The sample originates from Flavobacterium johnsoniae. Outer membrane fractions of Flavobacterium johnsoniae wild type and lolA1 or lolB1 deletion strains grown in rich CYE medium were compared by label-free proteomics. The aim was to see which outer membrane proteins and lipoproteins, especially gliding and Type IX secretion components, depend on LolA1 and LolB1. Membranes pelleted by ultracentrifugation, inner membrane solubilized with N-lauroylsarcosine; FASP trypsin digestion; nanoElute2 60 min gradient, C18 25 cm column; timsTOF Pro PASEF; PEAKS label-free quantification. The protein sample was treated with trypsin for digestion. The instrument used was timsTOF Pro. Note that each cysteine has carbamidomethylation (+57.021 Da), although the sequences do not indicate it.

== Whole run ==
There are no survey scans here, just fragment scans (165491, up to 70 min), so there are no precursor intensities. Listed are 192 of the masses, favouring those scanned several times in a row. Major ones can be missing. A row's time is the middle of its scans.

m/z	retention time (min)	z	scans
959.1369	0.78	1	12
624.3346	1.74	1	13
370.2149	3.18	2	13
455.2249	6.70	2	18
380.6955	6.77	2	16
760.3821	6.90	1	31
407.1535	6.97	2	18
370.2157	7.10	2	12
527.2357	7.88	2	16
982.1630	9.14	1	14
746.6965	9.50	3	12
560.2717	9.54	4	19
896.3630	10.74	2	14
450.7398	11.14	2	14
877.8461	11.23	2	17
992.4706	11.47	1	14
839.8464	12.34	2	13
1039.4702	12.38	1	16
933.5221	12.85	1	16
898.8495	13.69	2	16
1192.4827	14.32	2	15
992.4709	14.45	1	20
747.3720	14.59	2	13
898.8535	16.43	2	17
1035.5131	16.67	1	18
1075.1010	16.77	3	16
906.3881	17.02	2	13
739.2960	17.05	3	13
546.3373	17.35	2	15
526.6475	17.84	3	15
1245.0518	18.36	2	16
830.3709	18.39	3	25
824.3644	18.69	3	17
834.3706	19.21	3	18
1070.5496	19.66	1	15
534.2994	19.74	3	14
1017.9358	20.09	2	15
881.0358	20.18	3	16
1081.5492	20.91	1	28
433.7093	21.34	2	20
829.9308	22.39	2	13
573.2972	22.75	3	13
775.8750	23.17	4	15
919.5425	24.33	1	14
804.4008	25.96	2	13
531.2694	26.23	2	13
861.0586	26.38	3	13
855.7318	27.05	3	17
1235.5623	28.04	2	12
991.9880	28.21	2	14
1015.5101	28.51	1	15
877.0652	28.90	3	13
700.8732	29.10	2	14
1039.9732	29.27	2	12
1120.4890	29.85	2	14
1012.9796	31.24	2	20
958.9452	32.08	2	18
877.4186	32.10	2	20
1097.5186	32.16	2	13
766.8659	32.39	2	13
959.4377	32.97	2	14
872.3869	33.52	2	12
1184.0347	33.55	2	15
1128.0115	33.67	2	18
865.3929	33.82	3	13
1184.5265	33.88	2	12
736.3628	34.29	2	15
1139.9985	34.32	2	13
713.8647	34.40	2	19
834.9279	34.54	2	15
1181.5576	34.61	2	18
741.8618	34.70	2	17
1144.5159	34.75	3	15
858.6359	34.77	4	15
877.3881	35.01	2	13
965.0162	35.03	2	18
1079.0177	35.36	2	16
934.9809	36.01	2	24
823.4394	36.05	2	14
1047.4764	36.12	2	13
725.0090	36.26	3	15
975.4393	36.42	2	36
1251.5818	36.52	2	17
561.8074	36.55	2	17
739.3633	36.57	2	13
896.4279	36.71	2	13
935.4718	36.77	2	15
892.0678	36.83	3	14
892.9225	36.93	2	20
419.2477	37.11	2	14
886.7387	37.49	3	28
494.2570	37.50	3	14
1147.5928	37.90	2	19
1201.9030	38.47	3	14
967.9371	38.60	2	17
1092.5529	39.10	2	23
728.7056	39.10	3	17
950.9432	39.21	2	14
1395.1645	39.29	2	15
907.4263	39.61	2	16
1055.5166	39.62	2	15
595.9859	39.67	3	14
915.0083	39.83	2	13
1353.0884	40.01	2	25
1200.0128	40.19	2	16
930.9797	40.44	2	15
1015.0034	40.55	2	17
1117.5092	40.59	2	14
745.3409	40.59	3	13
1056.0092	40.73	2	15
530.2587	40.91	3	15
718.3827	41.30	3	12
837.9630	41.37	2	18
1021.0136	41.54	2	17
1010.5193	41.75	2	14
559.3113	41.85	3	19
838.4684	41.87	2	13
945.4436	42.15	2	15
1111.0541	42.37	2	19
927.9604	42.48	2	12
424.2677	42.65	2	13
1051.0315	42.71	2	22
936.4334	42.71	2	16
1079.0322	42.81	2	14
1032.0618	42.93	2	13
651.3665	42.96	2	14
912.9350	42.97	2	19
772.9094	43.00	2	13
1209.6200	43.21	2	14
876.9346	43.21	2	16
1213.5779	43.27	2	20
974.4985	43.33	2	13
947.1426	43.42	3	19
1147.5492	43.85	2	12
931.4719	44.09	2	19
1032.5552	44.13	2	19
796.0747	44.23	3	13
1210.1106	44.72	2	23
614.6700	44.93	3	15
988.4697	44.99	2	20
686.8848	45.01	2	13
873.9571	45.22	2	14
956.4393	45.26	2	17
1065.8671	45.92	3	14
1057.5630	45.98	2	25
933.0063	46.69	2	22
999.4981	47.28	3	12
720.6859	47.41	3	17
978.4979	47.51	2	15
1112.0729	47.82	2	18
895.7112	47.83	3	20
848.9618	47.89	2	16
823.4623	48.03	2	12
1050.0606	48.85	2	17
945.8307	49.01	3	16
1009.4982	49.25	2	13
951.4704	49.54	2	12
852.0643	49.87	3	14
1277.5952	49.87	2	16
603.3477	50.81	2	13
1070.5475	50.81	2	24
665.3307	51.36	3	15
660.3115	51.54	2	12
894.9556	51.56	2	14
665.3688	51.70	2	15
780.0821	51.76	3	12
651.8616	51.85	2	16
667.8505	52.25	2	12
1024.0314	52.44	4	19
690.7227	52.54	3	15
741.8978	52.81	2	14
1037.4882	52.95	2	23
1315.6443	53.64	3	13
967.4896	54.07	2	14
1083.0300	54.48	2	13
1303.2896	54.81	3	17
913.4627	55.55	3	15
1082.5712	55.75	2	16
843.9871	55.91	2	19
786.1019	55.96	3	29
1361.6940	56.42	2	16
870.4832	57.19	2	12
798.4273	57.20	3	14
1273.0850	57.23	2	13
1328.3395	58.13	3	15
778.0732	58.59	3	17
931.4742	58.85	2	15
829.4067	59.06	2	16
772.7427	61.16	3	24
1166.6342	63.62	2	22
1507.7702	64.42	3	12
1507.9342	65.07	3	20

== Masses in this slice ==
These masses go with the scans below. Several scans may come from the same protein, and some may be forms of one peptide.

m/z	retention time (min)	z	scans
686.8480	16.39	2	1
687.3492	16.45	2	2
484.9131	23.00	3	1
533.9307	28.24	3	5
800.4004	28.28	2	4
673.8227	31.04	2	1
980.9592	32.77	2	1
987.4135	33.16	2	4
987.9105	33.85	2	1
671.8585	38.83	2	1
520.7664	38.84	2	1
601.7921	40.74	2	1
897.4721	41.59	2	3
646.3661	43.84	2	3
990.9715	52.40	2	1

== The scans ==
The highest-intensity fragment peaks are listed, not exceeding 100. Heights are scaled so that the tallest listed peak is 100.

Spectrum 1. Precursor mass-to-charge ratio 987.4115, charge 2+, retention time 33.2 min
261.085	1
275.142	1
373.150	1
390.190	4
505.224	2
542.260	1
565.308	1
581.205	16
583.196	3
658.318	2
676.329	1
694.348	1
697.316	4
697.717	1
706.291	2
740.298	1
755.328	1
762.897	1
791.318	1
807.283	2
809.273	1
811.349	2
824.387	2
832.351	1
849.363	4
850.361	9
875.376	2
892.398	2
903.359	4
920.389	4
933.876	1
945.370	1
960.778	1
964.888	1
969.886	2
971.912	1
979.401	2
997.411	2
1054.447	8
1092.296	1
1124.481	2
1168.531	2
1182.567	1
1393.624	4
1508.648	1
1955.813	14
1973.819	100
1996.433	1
Explained peaks: [(261.085, "b2-NH3"), (505.224, "y4"), (581.205, "b5"), (697.316, "y13^2"), (706.291, "y6"), (807.283, "b7"), (811.349, "y15-H2O^2"), (832.351, "y8-H2O"), (850.361, "y8"), (903.359, "b8-NH3"), (920.389, "b8"), (979.401, "y9-H2O"), (997.411, "y9"), (1054.447, "y10"), (1124.481, "b10"), (1393.624, "y13"), (1508.648, "y14"), (1973.819, "precursor")]
Putative IDs:
1. YNGMDPEIGFGSSNDDQK (0.90)
From: SusC-like TonB-dependent receptor (Fjoh_0782, A5FLW0)

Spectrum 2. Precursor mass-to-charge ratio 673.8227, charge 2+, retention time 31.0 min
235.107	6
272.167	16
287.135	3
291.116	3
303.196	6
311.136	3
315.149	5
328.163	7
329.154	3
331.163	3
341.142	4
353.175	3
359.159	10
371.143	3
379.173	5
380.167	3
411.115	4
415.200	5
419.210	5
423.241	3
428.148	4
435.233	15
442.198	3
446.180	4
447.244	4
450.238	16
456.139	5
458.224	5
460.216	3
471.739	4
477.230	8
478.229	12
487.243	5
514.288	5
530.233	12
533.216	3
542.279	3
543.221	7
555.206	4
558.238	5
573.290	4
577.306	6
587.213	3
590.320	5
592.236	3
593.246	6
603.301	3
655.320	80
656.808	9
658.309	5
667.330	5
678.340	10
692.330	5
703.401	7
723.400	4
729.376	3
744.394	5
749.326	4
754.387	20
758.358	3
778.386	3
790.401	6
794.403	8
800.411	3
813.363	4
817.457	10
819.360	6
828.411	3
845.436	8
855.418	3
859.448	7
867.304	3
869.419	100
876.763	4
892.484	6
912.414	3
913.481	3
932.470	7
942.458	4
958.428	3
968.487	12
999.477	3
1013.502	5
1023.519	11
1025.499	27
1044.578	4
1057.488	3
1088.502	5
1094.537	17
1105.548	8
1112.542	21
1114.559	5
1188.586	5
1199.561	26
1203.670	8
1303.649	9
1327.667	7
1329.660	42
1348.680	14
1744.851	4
Explained peaks: [(235.107, "b2"), (272.167, "y2"), (331.163, "int. SSGV"), (435.233, "y3"), (460.216, "b5-H2O"), (478.229, "b5"), (593.246, "b6"), (655.320, "y5"), (692.330, "b7"), (754.387, "y6"), (869.419, "y7"), (912.414, "b9"), (968.487, "y8"), (1025.499, "y9"), (1094.537, "y10-H2O"), (1112.542, "y10"), (1199.561, "y11")]
Putative IDs:
1. FSSGVDVGYYPR (0.99)
From: SusC-like TonB-dependent receptor (Fjoh_0782, A5FLW0)

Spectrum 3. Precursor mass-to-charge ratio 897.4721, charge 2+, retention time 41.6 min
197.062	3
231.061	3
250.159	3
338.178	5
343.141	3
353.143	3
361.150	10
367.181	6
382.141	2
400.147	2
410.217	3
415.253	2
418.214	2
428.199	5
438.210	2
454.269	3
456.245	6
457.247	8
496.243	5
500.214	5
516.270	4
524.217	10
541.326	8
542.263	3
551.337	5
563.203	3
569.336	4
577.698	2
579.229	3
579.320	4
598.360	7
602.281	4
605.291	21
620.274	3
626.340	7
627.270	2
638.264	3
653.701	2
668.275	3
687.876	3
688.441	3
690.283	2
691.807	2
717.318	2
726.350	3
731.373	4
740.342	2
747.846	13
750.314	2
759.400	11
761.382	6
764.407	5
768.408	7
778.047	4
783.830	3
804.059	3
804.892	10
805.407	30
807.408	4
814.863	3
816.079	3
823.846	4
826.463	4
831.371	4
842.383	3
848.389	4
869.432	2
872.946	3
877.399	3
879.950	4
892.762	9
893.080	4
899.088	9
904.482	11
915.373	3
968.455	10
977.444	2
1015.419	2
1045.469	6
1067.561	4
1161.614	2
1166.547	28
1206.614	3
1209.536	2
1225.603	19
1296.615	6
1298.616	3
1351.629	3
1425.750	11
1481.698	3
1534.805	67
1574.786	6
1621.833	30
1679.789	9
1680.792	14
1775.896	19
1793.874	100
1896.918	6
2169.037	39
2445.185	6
Explained peaks: [(338.178, "y2"), (456.245, "b5"), (569.336, "b6"), (579.320, "y4"), (626.340, "b7"), (759.400, "y14-NH3^2"), (826.463, "b9"), (968.455, "y8"), (1225.603, "y11"), (1534.805, "y14"), (1621.833, "y15")]
Putative IDs:
1. TASPVLGSLNSGMQIYR (0.90)
2. TASPVLGSLNSGMQLYR (0.10)
The I/L forms fit the peaks equally well.
From: Sugar (Pentulose or hexulose) kinase (SAMN05444388_11283, A0A1M5TXS6)

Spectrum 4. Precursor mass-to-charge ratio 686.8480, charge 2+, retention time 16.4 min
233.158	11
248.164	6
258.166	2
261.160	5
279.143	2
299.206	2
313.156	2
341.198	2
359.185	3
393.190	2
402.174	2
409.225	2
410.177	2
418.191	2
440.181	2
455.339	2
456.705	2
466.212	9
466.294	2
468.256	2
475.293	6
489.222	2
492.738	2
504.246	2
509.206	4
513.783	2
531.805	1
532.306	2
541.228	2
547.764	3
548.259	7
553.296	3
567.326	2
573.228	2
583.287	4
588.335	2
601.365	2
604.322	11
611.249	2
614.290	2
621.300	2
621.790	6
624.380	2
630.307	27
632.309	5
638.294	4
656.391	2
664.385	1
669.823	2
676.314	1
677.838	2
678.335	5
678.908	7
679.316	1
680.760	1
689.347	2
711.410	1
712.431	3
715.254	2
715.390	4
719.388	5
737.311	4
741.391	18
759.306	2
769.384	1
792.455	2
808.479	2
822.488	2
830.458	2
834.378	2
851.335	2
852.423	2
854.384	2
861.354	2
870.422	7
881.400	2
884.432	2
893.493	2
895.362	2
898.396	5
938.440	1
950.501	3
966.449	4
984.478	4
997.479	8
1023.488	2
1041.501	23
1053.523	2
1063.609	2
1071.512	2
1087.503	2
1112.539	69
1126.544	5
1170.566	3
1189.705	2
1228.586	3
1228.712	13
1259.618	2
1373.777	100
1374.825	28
Explained peaks: [(248.164, "y2"), (261.160, "b2"), (475.293, "y4"), (492.738, "y8^2"), (547.764, "y10-H2O^2"), (548.259, "y10-NH3^2"), (604.322, "y5"), (614.290, "b6-H2O"), (621.300, "y11-H2O^2"), (621.790, "y11-NH3^2"), (630.307, "y11^2"), (632.309, "b6"), (677.838, "precursor-H2O^2"), (678.335, "precursor-NH3^2"), (741.391, "y6"), (852.423, "y7-H2O"), (870.422, "y7"), (898.396, "b8"), (966.449, "y8-H2O"), (984.478, "y8"), (997.479, "b9"), (1023.488, "y9-H2O"), (1041.501, "y9"), (1112.539, "y10"), (1259.618, "y11")]
Putative IDs:
1. LFAGNEHEVQTK (0.99)
From: Sugar (Pentulose or hexulose) kinase (SAMN05444388_11283, A0A1M5TXS6)

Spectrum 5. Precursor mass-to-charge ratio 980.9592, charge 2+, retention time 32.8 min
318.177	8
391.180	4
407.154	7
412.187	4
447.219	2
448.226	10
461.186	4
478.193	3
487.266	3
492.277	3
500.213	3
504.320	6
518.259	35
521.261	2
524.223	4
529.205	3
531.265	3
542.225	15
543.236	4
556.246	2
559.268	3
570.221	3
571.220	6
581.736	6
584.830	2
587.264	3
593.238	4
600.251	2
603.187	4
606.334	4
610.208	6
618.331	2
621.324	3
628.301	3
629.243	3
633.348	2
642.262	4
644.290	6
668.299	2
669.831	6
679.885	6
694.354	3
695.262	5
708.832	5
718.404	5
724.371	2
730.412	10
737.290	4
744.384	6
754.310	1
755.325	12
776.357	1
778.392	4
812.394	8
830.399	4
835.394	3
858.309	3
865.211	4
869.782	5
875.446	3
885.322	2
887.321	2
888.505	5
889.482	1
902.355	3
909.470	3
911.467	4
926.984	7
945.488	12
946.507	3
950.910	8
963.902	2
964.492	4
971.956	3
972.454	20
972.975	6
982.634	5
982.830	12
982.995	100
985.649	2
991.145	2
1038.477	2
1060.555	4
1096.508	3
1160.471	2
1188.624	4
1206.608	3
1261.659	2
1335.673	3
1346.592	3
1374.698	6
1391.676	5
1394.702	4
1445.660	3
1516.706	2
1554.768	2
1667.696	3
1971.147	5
Explained peaks: [(318.177, "y3"), (407.154, "b3"), (447.219, "y4"), (478.193, "int. EYGQ"), (518.259, "y5"), (521.261, "y11-H2O^2"), (542.225, "a4"), (570.221, "b4"), (610.208, "b5-NH3"), (730.412, "y7"), (737.290, "b6-H2O"), (902.355, "b7"), (945.488, "y10"), (971.956, "precursor-H2O^2"), (972.454, "precursor-NH3^2"), (1160.471, "b10"), (1188.624, "y12-H2O"), (1206.608, "y12"), (1391.676, "y14"), (1554.768, "y15")]
Putative IDs:
1. YNEYGQFNGSALVAENGK (0.99)
From: CubicO group peptidase, beta-lactamase class C family (SAMN05444388_11120, A0A1M5T7T5)

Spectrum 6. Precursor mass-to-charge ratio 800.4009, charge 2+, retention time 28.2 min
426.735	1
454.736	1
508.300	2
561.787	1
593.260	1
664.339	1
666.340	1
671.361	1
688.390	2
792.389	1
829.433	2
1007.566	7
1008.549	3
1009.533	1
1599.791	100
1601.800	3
Explained peaks: [(454.736, "y7^2"), (508.300, "y4-NH3"), (561.787, "y9^2"), (593.260, "b6"), (671.361, "y5-NH3"), (688.390, "y5"), (1599.791, "precursor")]
Putative IDs:
1. FSSGVDVGYYPRPR (0.90)
From: SusC-like TonB-dependent receptor (Fjoh_0782, A5FLW0)

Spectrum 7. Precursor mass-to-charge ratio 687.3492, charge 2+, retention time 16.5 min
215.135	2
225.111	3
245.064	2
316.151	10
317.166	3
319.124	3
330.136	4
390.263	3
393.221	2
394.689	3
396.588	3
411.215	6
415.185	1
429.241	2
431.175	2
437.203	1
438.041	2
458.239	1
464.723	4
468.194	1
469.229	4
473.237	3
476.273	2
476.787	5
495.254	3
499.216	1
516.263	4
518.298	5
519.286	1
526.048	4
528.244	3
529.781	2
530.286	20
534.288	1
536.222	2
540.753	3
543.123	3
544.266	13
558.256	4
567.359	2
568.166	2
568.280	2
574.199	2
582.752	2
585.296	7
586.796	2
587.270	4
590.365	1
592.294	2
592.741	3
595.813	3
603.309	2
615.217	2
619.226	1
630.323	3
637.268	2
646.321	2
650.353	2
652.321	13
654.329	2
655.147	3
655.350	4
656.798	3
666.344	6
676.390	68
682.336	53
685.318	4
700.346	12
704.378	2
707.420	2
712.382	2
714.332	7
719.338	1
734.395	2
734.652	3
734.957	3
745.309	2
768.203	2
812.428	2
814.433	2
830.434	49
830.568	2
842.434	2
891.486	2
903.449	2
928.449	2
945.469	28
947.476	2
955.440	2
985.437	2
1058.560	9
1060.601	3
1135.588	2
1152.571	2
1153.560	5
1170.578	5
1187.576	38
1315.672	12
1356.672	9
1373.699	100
Explained peaks: [(316.151, "b3"), (429.241, "b4"), (464.723, "y9-NH3^2"), (473.237, "y9^2"), (499.216, "int. PTNEG"), (518.298, "y5"), (529.781, "y10^2"), (544.266, "b5"), (585.296, "y11-H2O^2"), (812.428, "y8-H2O"), (830.434, "y8"), (928.449, "y9-NH3"), (945.469, "y9"), (985.437, "b9"), (1058.560, "y10"), (1170.578, "y11-NH3"), (1187.576, "y11"), (1373.699, "precursor")]
Putative IDs:
1. SVELDPTNEGGKK (0.99)
From: CubicO group peptidase, beta-lactamase class C family (SAMN05444388_11120, A0A1M5T7T5)

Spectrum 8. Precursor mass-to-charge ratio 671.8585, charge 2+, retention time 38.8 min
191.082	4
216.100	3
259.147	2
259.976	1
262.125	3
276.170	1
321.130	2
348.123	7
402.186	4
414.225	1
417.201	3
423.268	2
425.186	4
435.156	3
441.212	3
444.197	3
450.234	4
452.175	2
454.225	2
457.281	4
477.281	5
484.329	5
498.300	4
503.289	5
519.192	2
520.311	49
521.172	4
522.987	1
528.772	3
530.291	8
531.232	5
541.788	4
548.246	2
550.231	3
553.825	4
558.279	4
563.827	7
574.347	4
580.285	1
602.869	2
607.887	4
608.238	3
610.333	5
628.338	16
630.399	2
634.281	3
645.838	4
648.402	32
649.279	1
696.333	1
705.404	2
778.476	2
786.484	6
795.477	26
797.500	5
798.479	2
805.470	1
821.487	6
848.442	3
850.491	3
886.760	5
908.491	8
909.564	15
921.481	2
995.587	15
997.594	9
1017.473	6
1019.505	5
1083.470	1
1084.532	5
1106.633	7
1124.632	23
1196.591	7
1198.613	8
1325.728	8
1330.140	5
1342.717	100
Explained peaks: [(191.082, "a2"), (348.123, "b3"), (423.268, "y3"), (435.156, "b4"), (498.300, "y8^2"), (503.289, "y4-NH3"), (520.311, "y4"), (548.246, "b5"), (553.825, "y9-H2O^2"), (628.338, "y10^2"), (648.402, "y5"), (795.477, "y6"), (995.587, "y8"), (1106.633, "y9-H2O"), (1124.632, "y9"), (1196.591, "b10")]
Putative IDs:
1. SMESLFKPYIK (0.99)
From: CubicO group peptidase, beta-lactamase class C family (SAMN05444388_11120, A0A1M5T7T5)

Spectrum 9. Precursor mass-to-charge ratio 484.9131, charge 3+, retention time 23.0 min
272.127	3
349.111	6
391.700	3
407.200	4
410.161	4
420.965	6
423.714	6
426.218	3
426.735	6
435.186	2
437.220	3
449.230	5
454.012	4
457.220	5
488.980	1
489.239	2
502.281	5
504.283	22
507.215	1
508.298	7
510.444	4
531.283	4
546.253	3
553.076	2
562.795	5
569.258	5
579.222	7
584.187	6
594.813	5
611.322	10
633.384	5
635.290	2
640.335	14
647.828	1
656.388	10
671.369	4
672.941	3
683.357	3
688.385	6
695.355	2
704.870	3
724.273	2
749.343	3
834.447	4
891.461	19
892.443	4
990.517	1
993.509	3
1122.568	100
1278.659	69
Explained peaks: [(435.186, "int. DVGY"), (504.283, "y8^2"), (508.298, "y4-NH3"), (611.322, "y10^2"), (671.369, "y5-NH3"), (683.357, "y12^2"), (688.385, "y5"), (891.461, "y7-NH3"), (990.517, "y8-NH3"), (1122.568, "y9"), (1278.659, "y11")]
Putative IDs:
1. SSGVDVGYYPRPR (0.99)
From: SusC-like TonB-dependent receptor (Fjoh_0782, A5FLW0)

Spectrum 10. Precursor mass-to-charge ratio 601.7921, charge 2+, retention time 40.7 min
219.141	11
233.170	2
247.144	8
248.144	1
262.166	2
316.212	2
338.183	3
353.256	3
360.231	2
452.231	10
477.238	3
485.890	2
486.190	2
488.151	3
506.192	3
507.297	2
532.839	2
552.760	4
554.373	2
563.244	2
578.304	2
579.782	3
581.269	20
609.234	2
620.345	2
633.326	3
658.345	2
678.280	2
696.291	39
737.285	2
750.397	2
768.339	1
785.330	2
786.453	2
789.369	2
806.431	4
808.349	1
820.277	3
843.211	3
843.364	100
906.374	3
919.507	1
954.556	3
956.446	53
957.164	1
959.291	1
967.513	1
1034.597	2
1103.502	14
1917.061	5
Explained peaks: [(247.144, "b2"), (338.183, "y2"), (360.231, "b3"), (452.231, "y3"), (506.192, "int. FDEN"), (507.297, "b4"), (581.269, "y4"), (678.280, "y5-H2O"), (696.291, "y5"), (843.364, "y6"), (956.446, "y7")]
Putative IDs:
1. VFLFDENYR (0.99)
From: Sugar (Pentulose or hexulose) kinase (SAMN05444388_11283, A0A1M5TXS6)

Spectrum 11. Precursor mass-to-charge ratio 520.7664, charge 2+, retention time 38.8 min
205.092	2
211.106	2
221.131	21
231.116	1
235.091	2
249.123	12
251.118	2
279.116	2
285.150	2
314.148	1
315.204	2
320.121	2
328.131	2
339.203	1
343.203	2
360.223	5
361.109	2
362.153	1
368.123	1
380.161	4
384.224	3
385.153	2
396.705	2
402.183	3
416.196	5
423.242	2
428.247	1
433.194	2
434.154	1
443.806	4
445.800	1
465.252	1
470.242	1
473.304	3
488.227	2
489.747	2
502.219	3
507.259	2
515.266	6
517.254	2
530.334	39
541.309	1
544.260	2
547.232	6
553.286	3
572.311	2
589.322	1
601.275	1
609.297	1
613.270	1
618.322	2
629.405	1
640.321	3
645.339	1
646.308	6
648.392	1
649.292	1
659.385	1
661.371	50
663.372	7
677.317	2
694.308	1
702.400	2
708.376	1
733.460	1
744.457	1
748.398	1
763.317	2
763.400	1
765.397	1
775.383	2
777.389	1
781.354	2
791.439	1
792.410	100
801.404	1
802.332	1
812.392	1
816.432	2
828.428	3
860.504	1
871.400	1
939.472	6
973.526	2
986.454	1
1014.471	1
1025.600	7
Explained peaks: [(221.131, "a2"), (231.116, "b2-H2O"), (249.123, "b2"), (279.116, "int. FM"), (343.203, "y3-NH3"), (360.223, "y3"), (362.153, "b3-H2O"), (380.161, "b3"), (384.224, "int. GLNV"), (396.705, "y7^2"), (416.196, "int. MGLN"), (433.194, "int. MMGL"), (470.242, "y8^2"), (473.304, "y4"), (530.334, "y5"), (661.371, "y6"), (775.383, "y7-NH3"), (792.410, "y7"), (939.472, "y8")]
Putative IDs:
1. TFMMGLNVK (0.99)
From: SusC-like TonB-dependent receptor (Fjoh_0782, A5FLW0)

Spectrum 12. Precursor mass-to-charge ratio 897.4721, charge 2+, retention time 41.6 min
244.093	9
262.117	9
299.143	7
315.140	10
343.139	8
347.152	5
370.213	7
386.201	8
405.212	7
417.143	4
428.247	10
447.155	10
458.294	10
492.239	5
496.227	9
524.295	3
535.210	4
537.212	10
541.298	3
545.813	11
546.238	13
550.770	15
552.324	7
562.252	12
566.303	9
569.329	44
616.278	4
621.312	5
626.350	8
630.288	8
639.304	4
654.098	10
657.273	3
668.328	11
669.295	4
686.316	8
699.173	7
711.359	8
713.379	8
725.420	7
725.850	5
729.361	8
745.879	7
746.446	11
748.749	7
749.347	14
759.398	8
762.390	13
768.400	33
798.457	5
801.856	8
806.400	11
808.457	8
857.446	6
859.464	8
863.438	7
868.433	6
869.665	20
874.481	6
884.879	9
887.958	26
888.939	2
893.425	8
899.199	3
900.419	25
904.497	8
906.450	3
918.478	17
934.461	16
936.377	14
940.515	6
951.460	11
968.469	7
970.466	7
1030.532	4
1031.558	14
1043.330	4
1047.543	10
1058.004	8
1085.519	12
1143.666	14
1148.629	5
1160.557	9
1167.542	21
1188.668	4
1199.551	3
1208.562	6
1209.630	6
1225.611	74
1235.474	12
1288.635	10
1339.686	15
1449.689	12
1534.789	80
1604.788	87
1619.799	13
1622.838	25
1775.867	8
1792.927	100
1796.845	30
Same precursor as scan 3 and at about the same time. Shared peaks include scan 3's b6, b7, y8, y11 and y14.
Explained peaks: [(569.329, "b6"), (626.350, "b7"), (713.379, "b8"), (759.398, "y14-NH3^2"), (808.457, "b9-H2O"), (888.939, "precursor-NH3^2"), (940.515, "b10"), (968.469, "y8"), (1208.562, "y11-NH3"), (1225.611, "y11"), (1534.789, "y14"), (1604.788, "y15-NH3"), (1619.799, "b16")]
Putative IDs:
1. TASPVLGSLNSGMQIYR (0.80)
2. TASPVLGSLNSGMQLYR (0.05)
The I/L forms fit the peaks equally well.
From: Sugar (Pentulose or hexulose) kinase (SAMN05444388_11283, A0A1M5TXS6)
Further peaks fit a co-eluting peptide: IQYQNVLPINSDFNK/2 at m/z 896.97, with b3 405.212, b7 859.464, y8 934.461, y9 1047.543

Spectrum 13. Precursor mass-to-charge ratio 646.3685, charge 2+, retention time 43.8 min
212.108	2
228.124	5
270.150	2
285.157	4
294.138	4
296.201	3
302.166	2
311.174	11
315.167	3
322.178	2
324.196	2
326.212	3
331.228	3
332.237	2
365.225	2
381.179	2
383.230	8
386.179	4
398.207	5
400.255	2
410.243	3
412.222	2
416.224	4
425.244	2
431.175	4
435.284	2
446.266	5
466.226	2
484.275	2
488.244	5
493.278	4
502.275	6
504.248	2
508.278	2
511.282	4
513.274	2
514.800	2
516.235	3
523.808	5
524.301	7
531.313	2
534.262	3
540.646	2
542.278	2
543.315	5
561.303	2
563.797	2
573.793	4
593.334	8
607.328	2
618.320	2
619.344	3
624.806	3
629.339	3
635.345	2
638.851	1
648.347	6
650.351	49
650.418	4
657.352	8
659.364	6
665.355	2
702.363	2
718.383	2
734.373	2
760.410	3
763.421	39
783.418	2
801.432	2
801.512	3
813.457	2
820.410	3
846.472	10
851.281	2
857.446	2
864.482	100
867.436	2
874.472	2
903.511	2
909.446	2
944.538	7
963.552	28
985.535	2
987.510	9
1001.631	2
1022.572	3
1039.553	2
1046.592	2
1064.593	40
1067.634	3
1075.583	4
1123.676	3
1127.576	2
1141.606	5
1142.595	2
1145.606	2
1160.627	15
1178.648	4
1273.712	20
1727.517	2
Explained peaks: [(311.174, "b3-H2O"), (315.167, "int. NTV"), (331.228, "y3"), (410.243, "b4-H2O"), (446.266, "y4"), (511.282, "b5-H2O"), (523.808, "y10-H2O^2"), (593.334, "y5"), (650.351, "y6"), (763.421, "y7"), (846.472, "b8"), (864.482, "y8"), (963.552, "y9"), (1046.592, "y10-H2O"), (1064.593, "y10"), (1145.606, "b11"), (1160.627, "y11-H2O"), (1178.648, "y11")]
Putative IDs:
1. INTVTLGFDLAK (0.99)
From: SusC-like TonB-dependent receptor (Fjoh_0782, A5FLW0)

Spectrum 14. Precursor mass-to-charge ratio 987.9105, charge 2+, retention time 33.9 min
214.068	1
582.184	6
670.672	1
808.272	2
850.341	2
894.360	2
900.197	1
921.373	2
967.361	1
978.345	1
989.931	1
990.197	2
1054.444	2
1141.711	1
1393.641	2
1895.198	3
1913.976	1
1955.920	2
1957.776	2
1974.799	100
Relative to scan 1, the neutral mass is about 1.00 Da heavier. Shared peaks include scan 1's y10 and y13. Moved by the same mass: that scan's b7 to 808.272, b8 to 921.373.
Explained peaks: [(582.184, "b5"), (808.272, "b7"), (850.341, "y8"), (921.373, "b8"), (1054.444, "y10"), (1393.641, "y13"), (1974.799, "precursor")]
Putative IDs:
1. YN(deam)GMDPEIGFGSSNDDQK (0.55)
From: SusC-like TonB-dependent receptor (Fjoh_0782, A5FLW0), if the peptide is right

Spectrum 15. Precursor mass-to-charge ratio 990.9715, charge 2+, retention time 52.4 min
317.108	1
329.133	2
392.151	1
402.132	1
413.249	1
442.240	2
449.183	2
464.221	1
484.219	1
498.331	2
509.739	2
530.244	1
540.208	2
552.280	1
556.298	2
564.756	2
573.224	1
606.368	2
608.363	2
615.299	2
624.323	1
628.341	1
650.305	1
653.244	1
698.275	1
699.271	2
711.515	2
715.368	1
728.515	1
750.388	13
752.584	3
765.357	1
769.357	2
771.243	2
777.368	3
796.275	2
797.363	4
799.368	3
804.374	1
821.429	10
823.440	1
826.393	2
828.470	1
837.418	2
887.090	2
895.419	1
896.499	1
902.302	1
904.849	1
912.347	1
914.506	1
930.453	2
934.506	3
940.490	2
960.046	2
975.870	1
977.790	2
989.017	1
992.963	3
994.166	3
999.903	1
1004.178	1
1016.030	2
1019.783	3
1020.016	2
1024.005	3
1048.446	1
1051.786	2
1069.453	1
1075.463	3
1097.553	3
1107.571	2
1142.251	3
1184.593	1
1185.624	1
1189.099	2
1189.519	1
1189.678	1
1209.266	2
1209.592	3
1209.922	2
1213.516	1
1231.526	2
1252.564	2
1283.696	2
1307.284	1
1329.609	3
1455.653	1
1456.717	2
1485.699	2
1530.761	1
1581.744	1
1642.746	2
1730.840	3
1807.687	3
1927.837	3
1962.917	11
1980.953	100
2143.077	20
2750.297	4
Explained peaks: -
Putative IDs: no reliable match

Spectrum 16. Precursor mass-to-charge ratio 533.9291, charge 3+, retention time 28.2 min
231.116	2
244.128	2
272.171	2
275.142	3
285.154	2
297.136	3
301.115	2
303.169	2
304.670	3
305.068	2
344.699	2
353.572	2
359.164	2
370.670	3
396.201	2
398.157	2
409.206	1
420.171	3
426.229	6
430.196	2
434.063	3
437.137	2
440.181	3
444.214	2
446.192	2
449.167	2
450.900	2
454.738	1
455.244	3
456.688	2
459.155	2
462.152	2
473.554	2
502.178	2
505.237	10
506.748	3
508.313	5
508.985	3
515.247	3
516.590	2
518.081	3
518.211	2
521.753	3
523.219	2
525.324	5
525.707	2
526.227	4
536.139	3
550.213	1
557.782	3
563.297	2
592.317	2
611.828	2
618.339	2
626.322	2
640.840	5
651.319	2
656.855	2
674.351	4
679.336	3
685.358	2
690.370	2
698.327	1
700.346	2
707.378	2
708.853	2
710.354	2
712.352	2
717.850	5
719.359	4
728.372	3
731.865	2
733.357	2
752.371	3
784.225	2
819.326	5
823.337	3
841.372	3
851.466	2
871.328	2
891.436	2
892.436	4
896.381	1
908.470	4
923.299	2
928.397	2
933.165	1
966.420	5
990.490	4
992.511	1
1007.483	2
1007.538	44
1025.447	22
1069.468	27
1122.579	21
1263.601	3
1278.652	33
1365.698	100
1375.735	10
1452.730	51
Relative to scan 2, the neutral mass is about 253.13 Da heavier. Shared peaks include that scan's y2. Shifted by that mass: that scan's y5 to 908.470 (y7 here), y6 to 1007.538 (y8 here), y7 to 1122.579 (y9 here), y9 to 1278.652 (y11 here), y10 to 1365.698 (y12 here).
Explained peaks: [(244.128, "int. SGV"), (272.171, "y2"), (344.699, "y5^2"), (426.229, "y6^2"), (454.738, "y7^2"), (525.324, "y4"), (674.351, "y12-H2O^2"), (717.850, "y13-H2O^2"), (851.466, "y6"), (891.436, "y7-NH3"), (908.470, "y7"), (1007.538, "y8"), (1122.579, "y9"), (1278.652, "y11"), (1365.698, "y12"), (1452.730, "y13")]
Putative IDs:
1. FSSGVDVGYYPRPR (0.90)
From: SusC-like TonB-dependent receptor (Fjoh_0782, A5FLW0)

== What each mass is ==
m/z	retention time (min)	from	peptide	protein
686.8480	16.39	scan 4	LFAGNEHEVQTK	Sugar (Pentulose or hexulose) kinase (A0A1M5TXS6)
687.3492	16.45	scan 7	SVELDPTNEGGKK	CubicO group peptidase, beta-lactamase class C family (A0A1M5T7T5)
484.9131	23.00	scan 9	SSGVDVGYYPRPR	SusC-like TonB-dependent receptor (A5FLW0)
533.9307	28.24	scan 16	FSSGVDVGYYPRPR	SusC-like TonB-dependent receptor (A5FLW0)
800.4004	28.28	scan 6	FSSGVDVGYYPRPR	SusC-like TonB-dependent receptor (A5FLW0)
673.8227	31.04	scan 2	FSSGVDVGYYPR	SusC-like TonB-dependent receptor (A5FLW0)
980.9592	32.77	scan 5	YNEYGQFNGSALVAENGK	CubicO group peptidase, beta-lactamase class C family (A0A1M5T7T5)
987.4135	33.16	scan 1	YNGMDPEIGFGSSNDDQK	SusC-like TonB-dependent receptor (A5FLW0)
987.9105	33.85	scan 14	YN(deam)GMDPEIGFGSSNDDQK (uncertain)	SusC-like TonB-dependent receptor (A5FLW0), if the peptide is right
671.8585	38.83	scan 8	SMESLFKPYIK	CubicO group peptidase, beta-lactamase class C family (A0A1M5T7T5)
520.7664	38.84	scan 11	TFMMGLNVK	SusC-like TonB-dependent receptor (A5FLW0)
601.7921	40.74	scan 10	VFLFDENYR	Sugar (Pentulose or hexulose) kinase (A0A1M5TXS6)
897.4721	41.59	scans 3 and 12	TASPVLGSLNSGMQIYR	Sugar (Pentulose or hexulose) kinase (A0A1M5TXS6)
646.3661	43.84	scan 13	INTVTLGFDLAK	SusC-like TonB-dependent receptor (A5FLW0)
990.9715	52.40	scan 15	no label	-

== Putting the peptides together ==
- Scans 1, 2, 6, 9, 11, 13 and 16: 6 peptides of SusC-like TonB-dependent receptor (Fjoh_0782, A5FLW0). These scans cover residues 964-975 and 1002-1042 of its 1043 residues. Scan 14 may belong here too.
- Scans 3, 4, 10 and 12: 3 peptides of Sugar (Pentulose or hexulose) kinase (SAMN05444388_11283, A0A1M5TXS6). These scans cover residues 16-24, 123-139 and 288-299 of its 453 residues.
- Scans 5, 7 and 8: 3 peptides of CubicO group peptidase, beta-lactamase class C family (SAMN05444388_11120, A0A1M5T7T5). These scans cover residues 37-54, 277-287 and 464-476 of its 487 residues.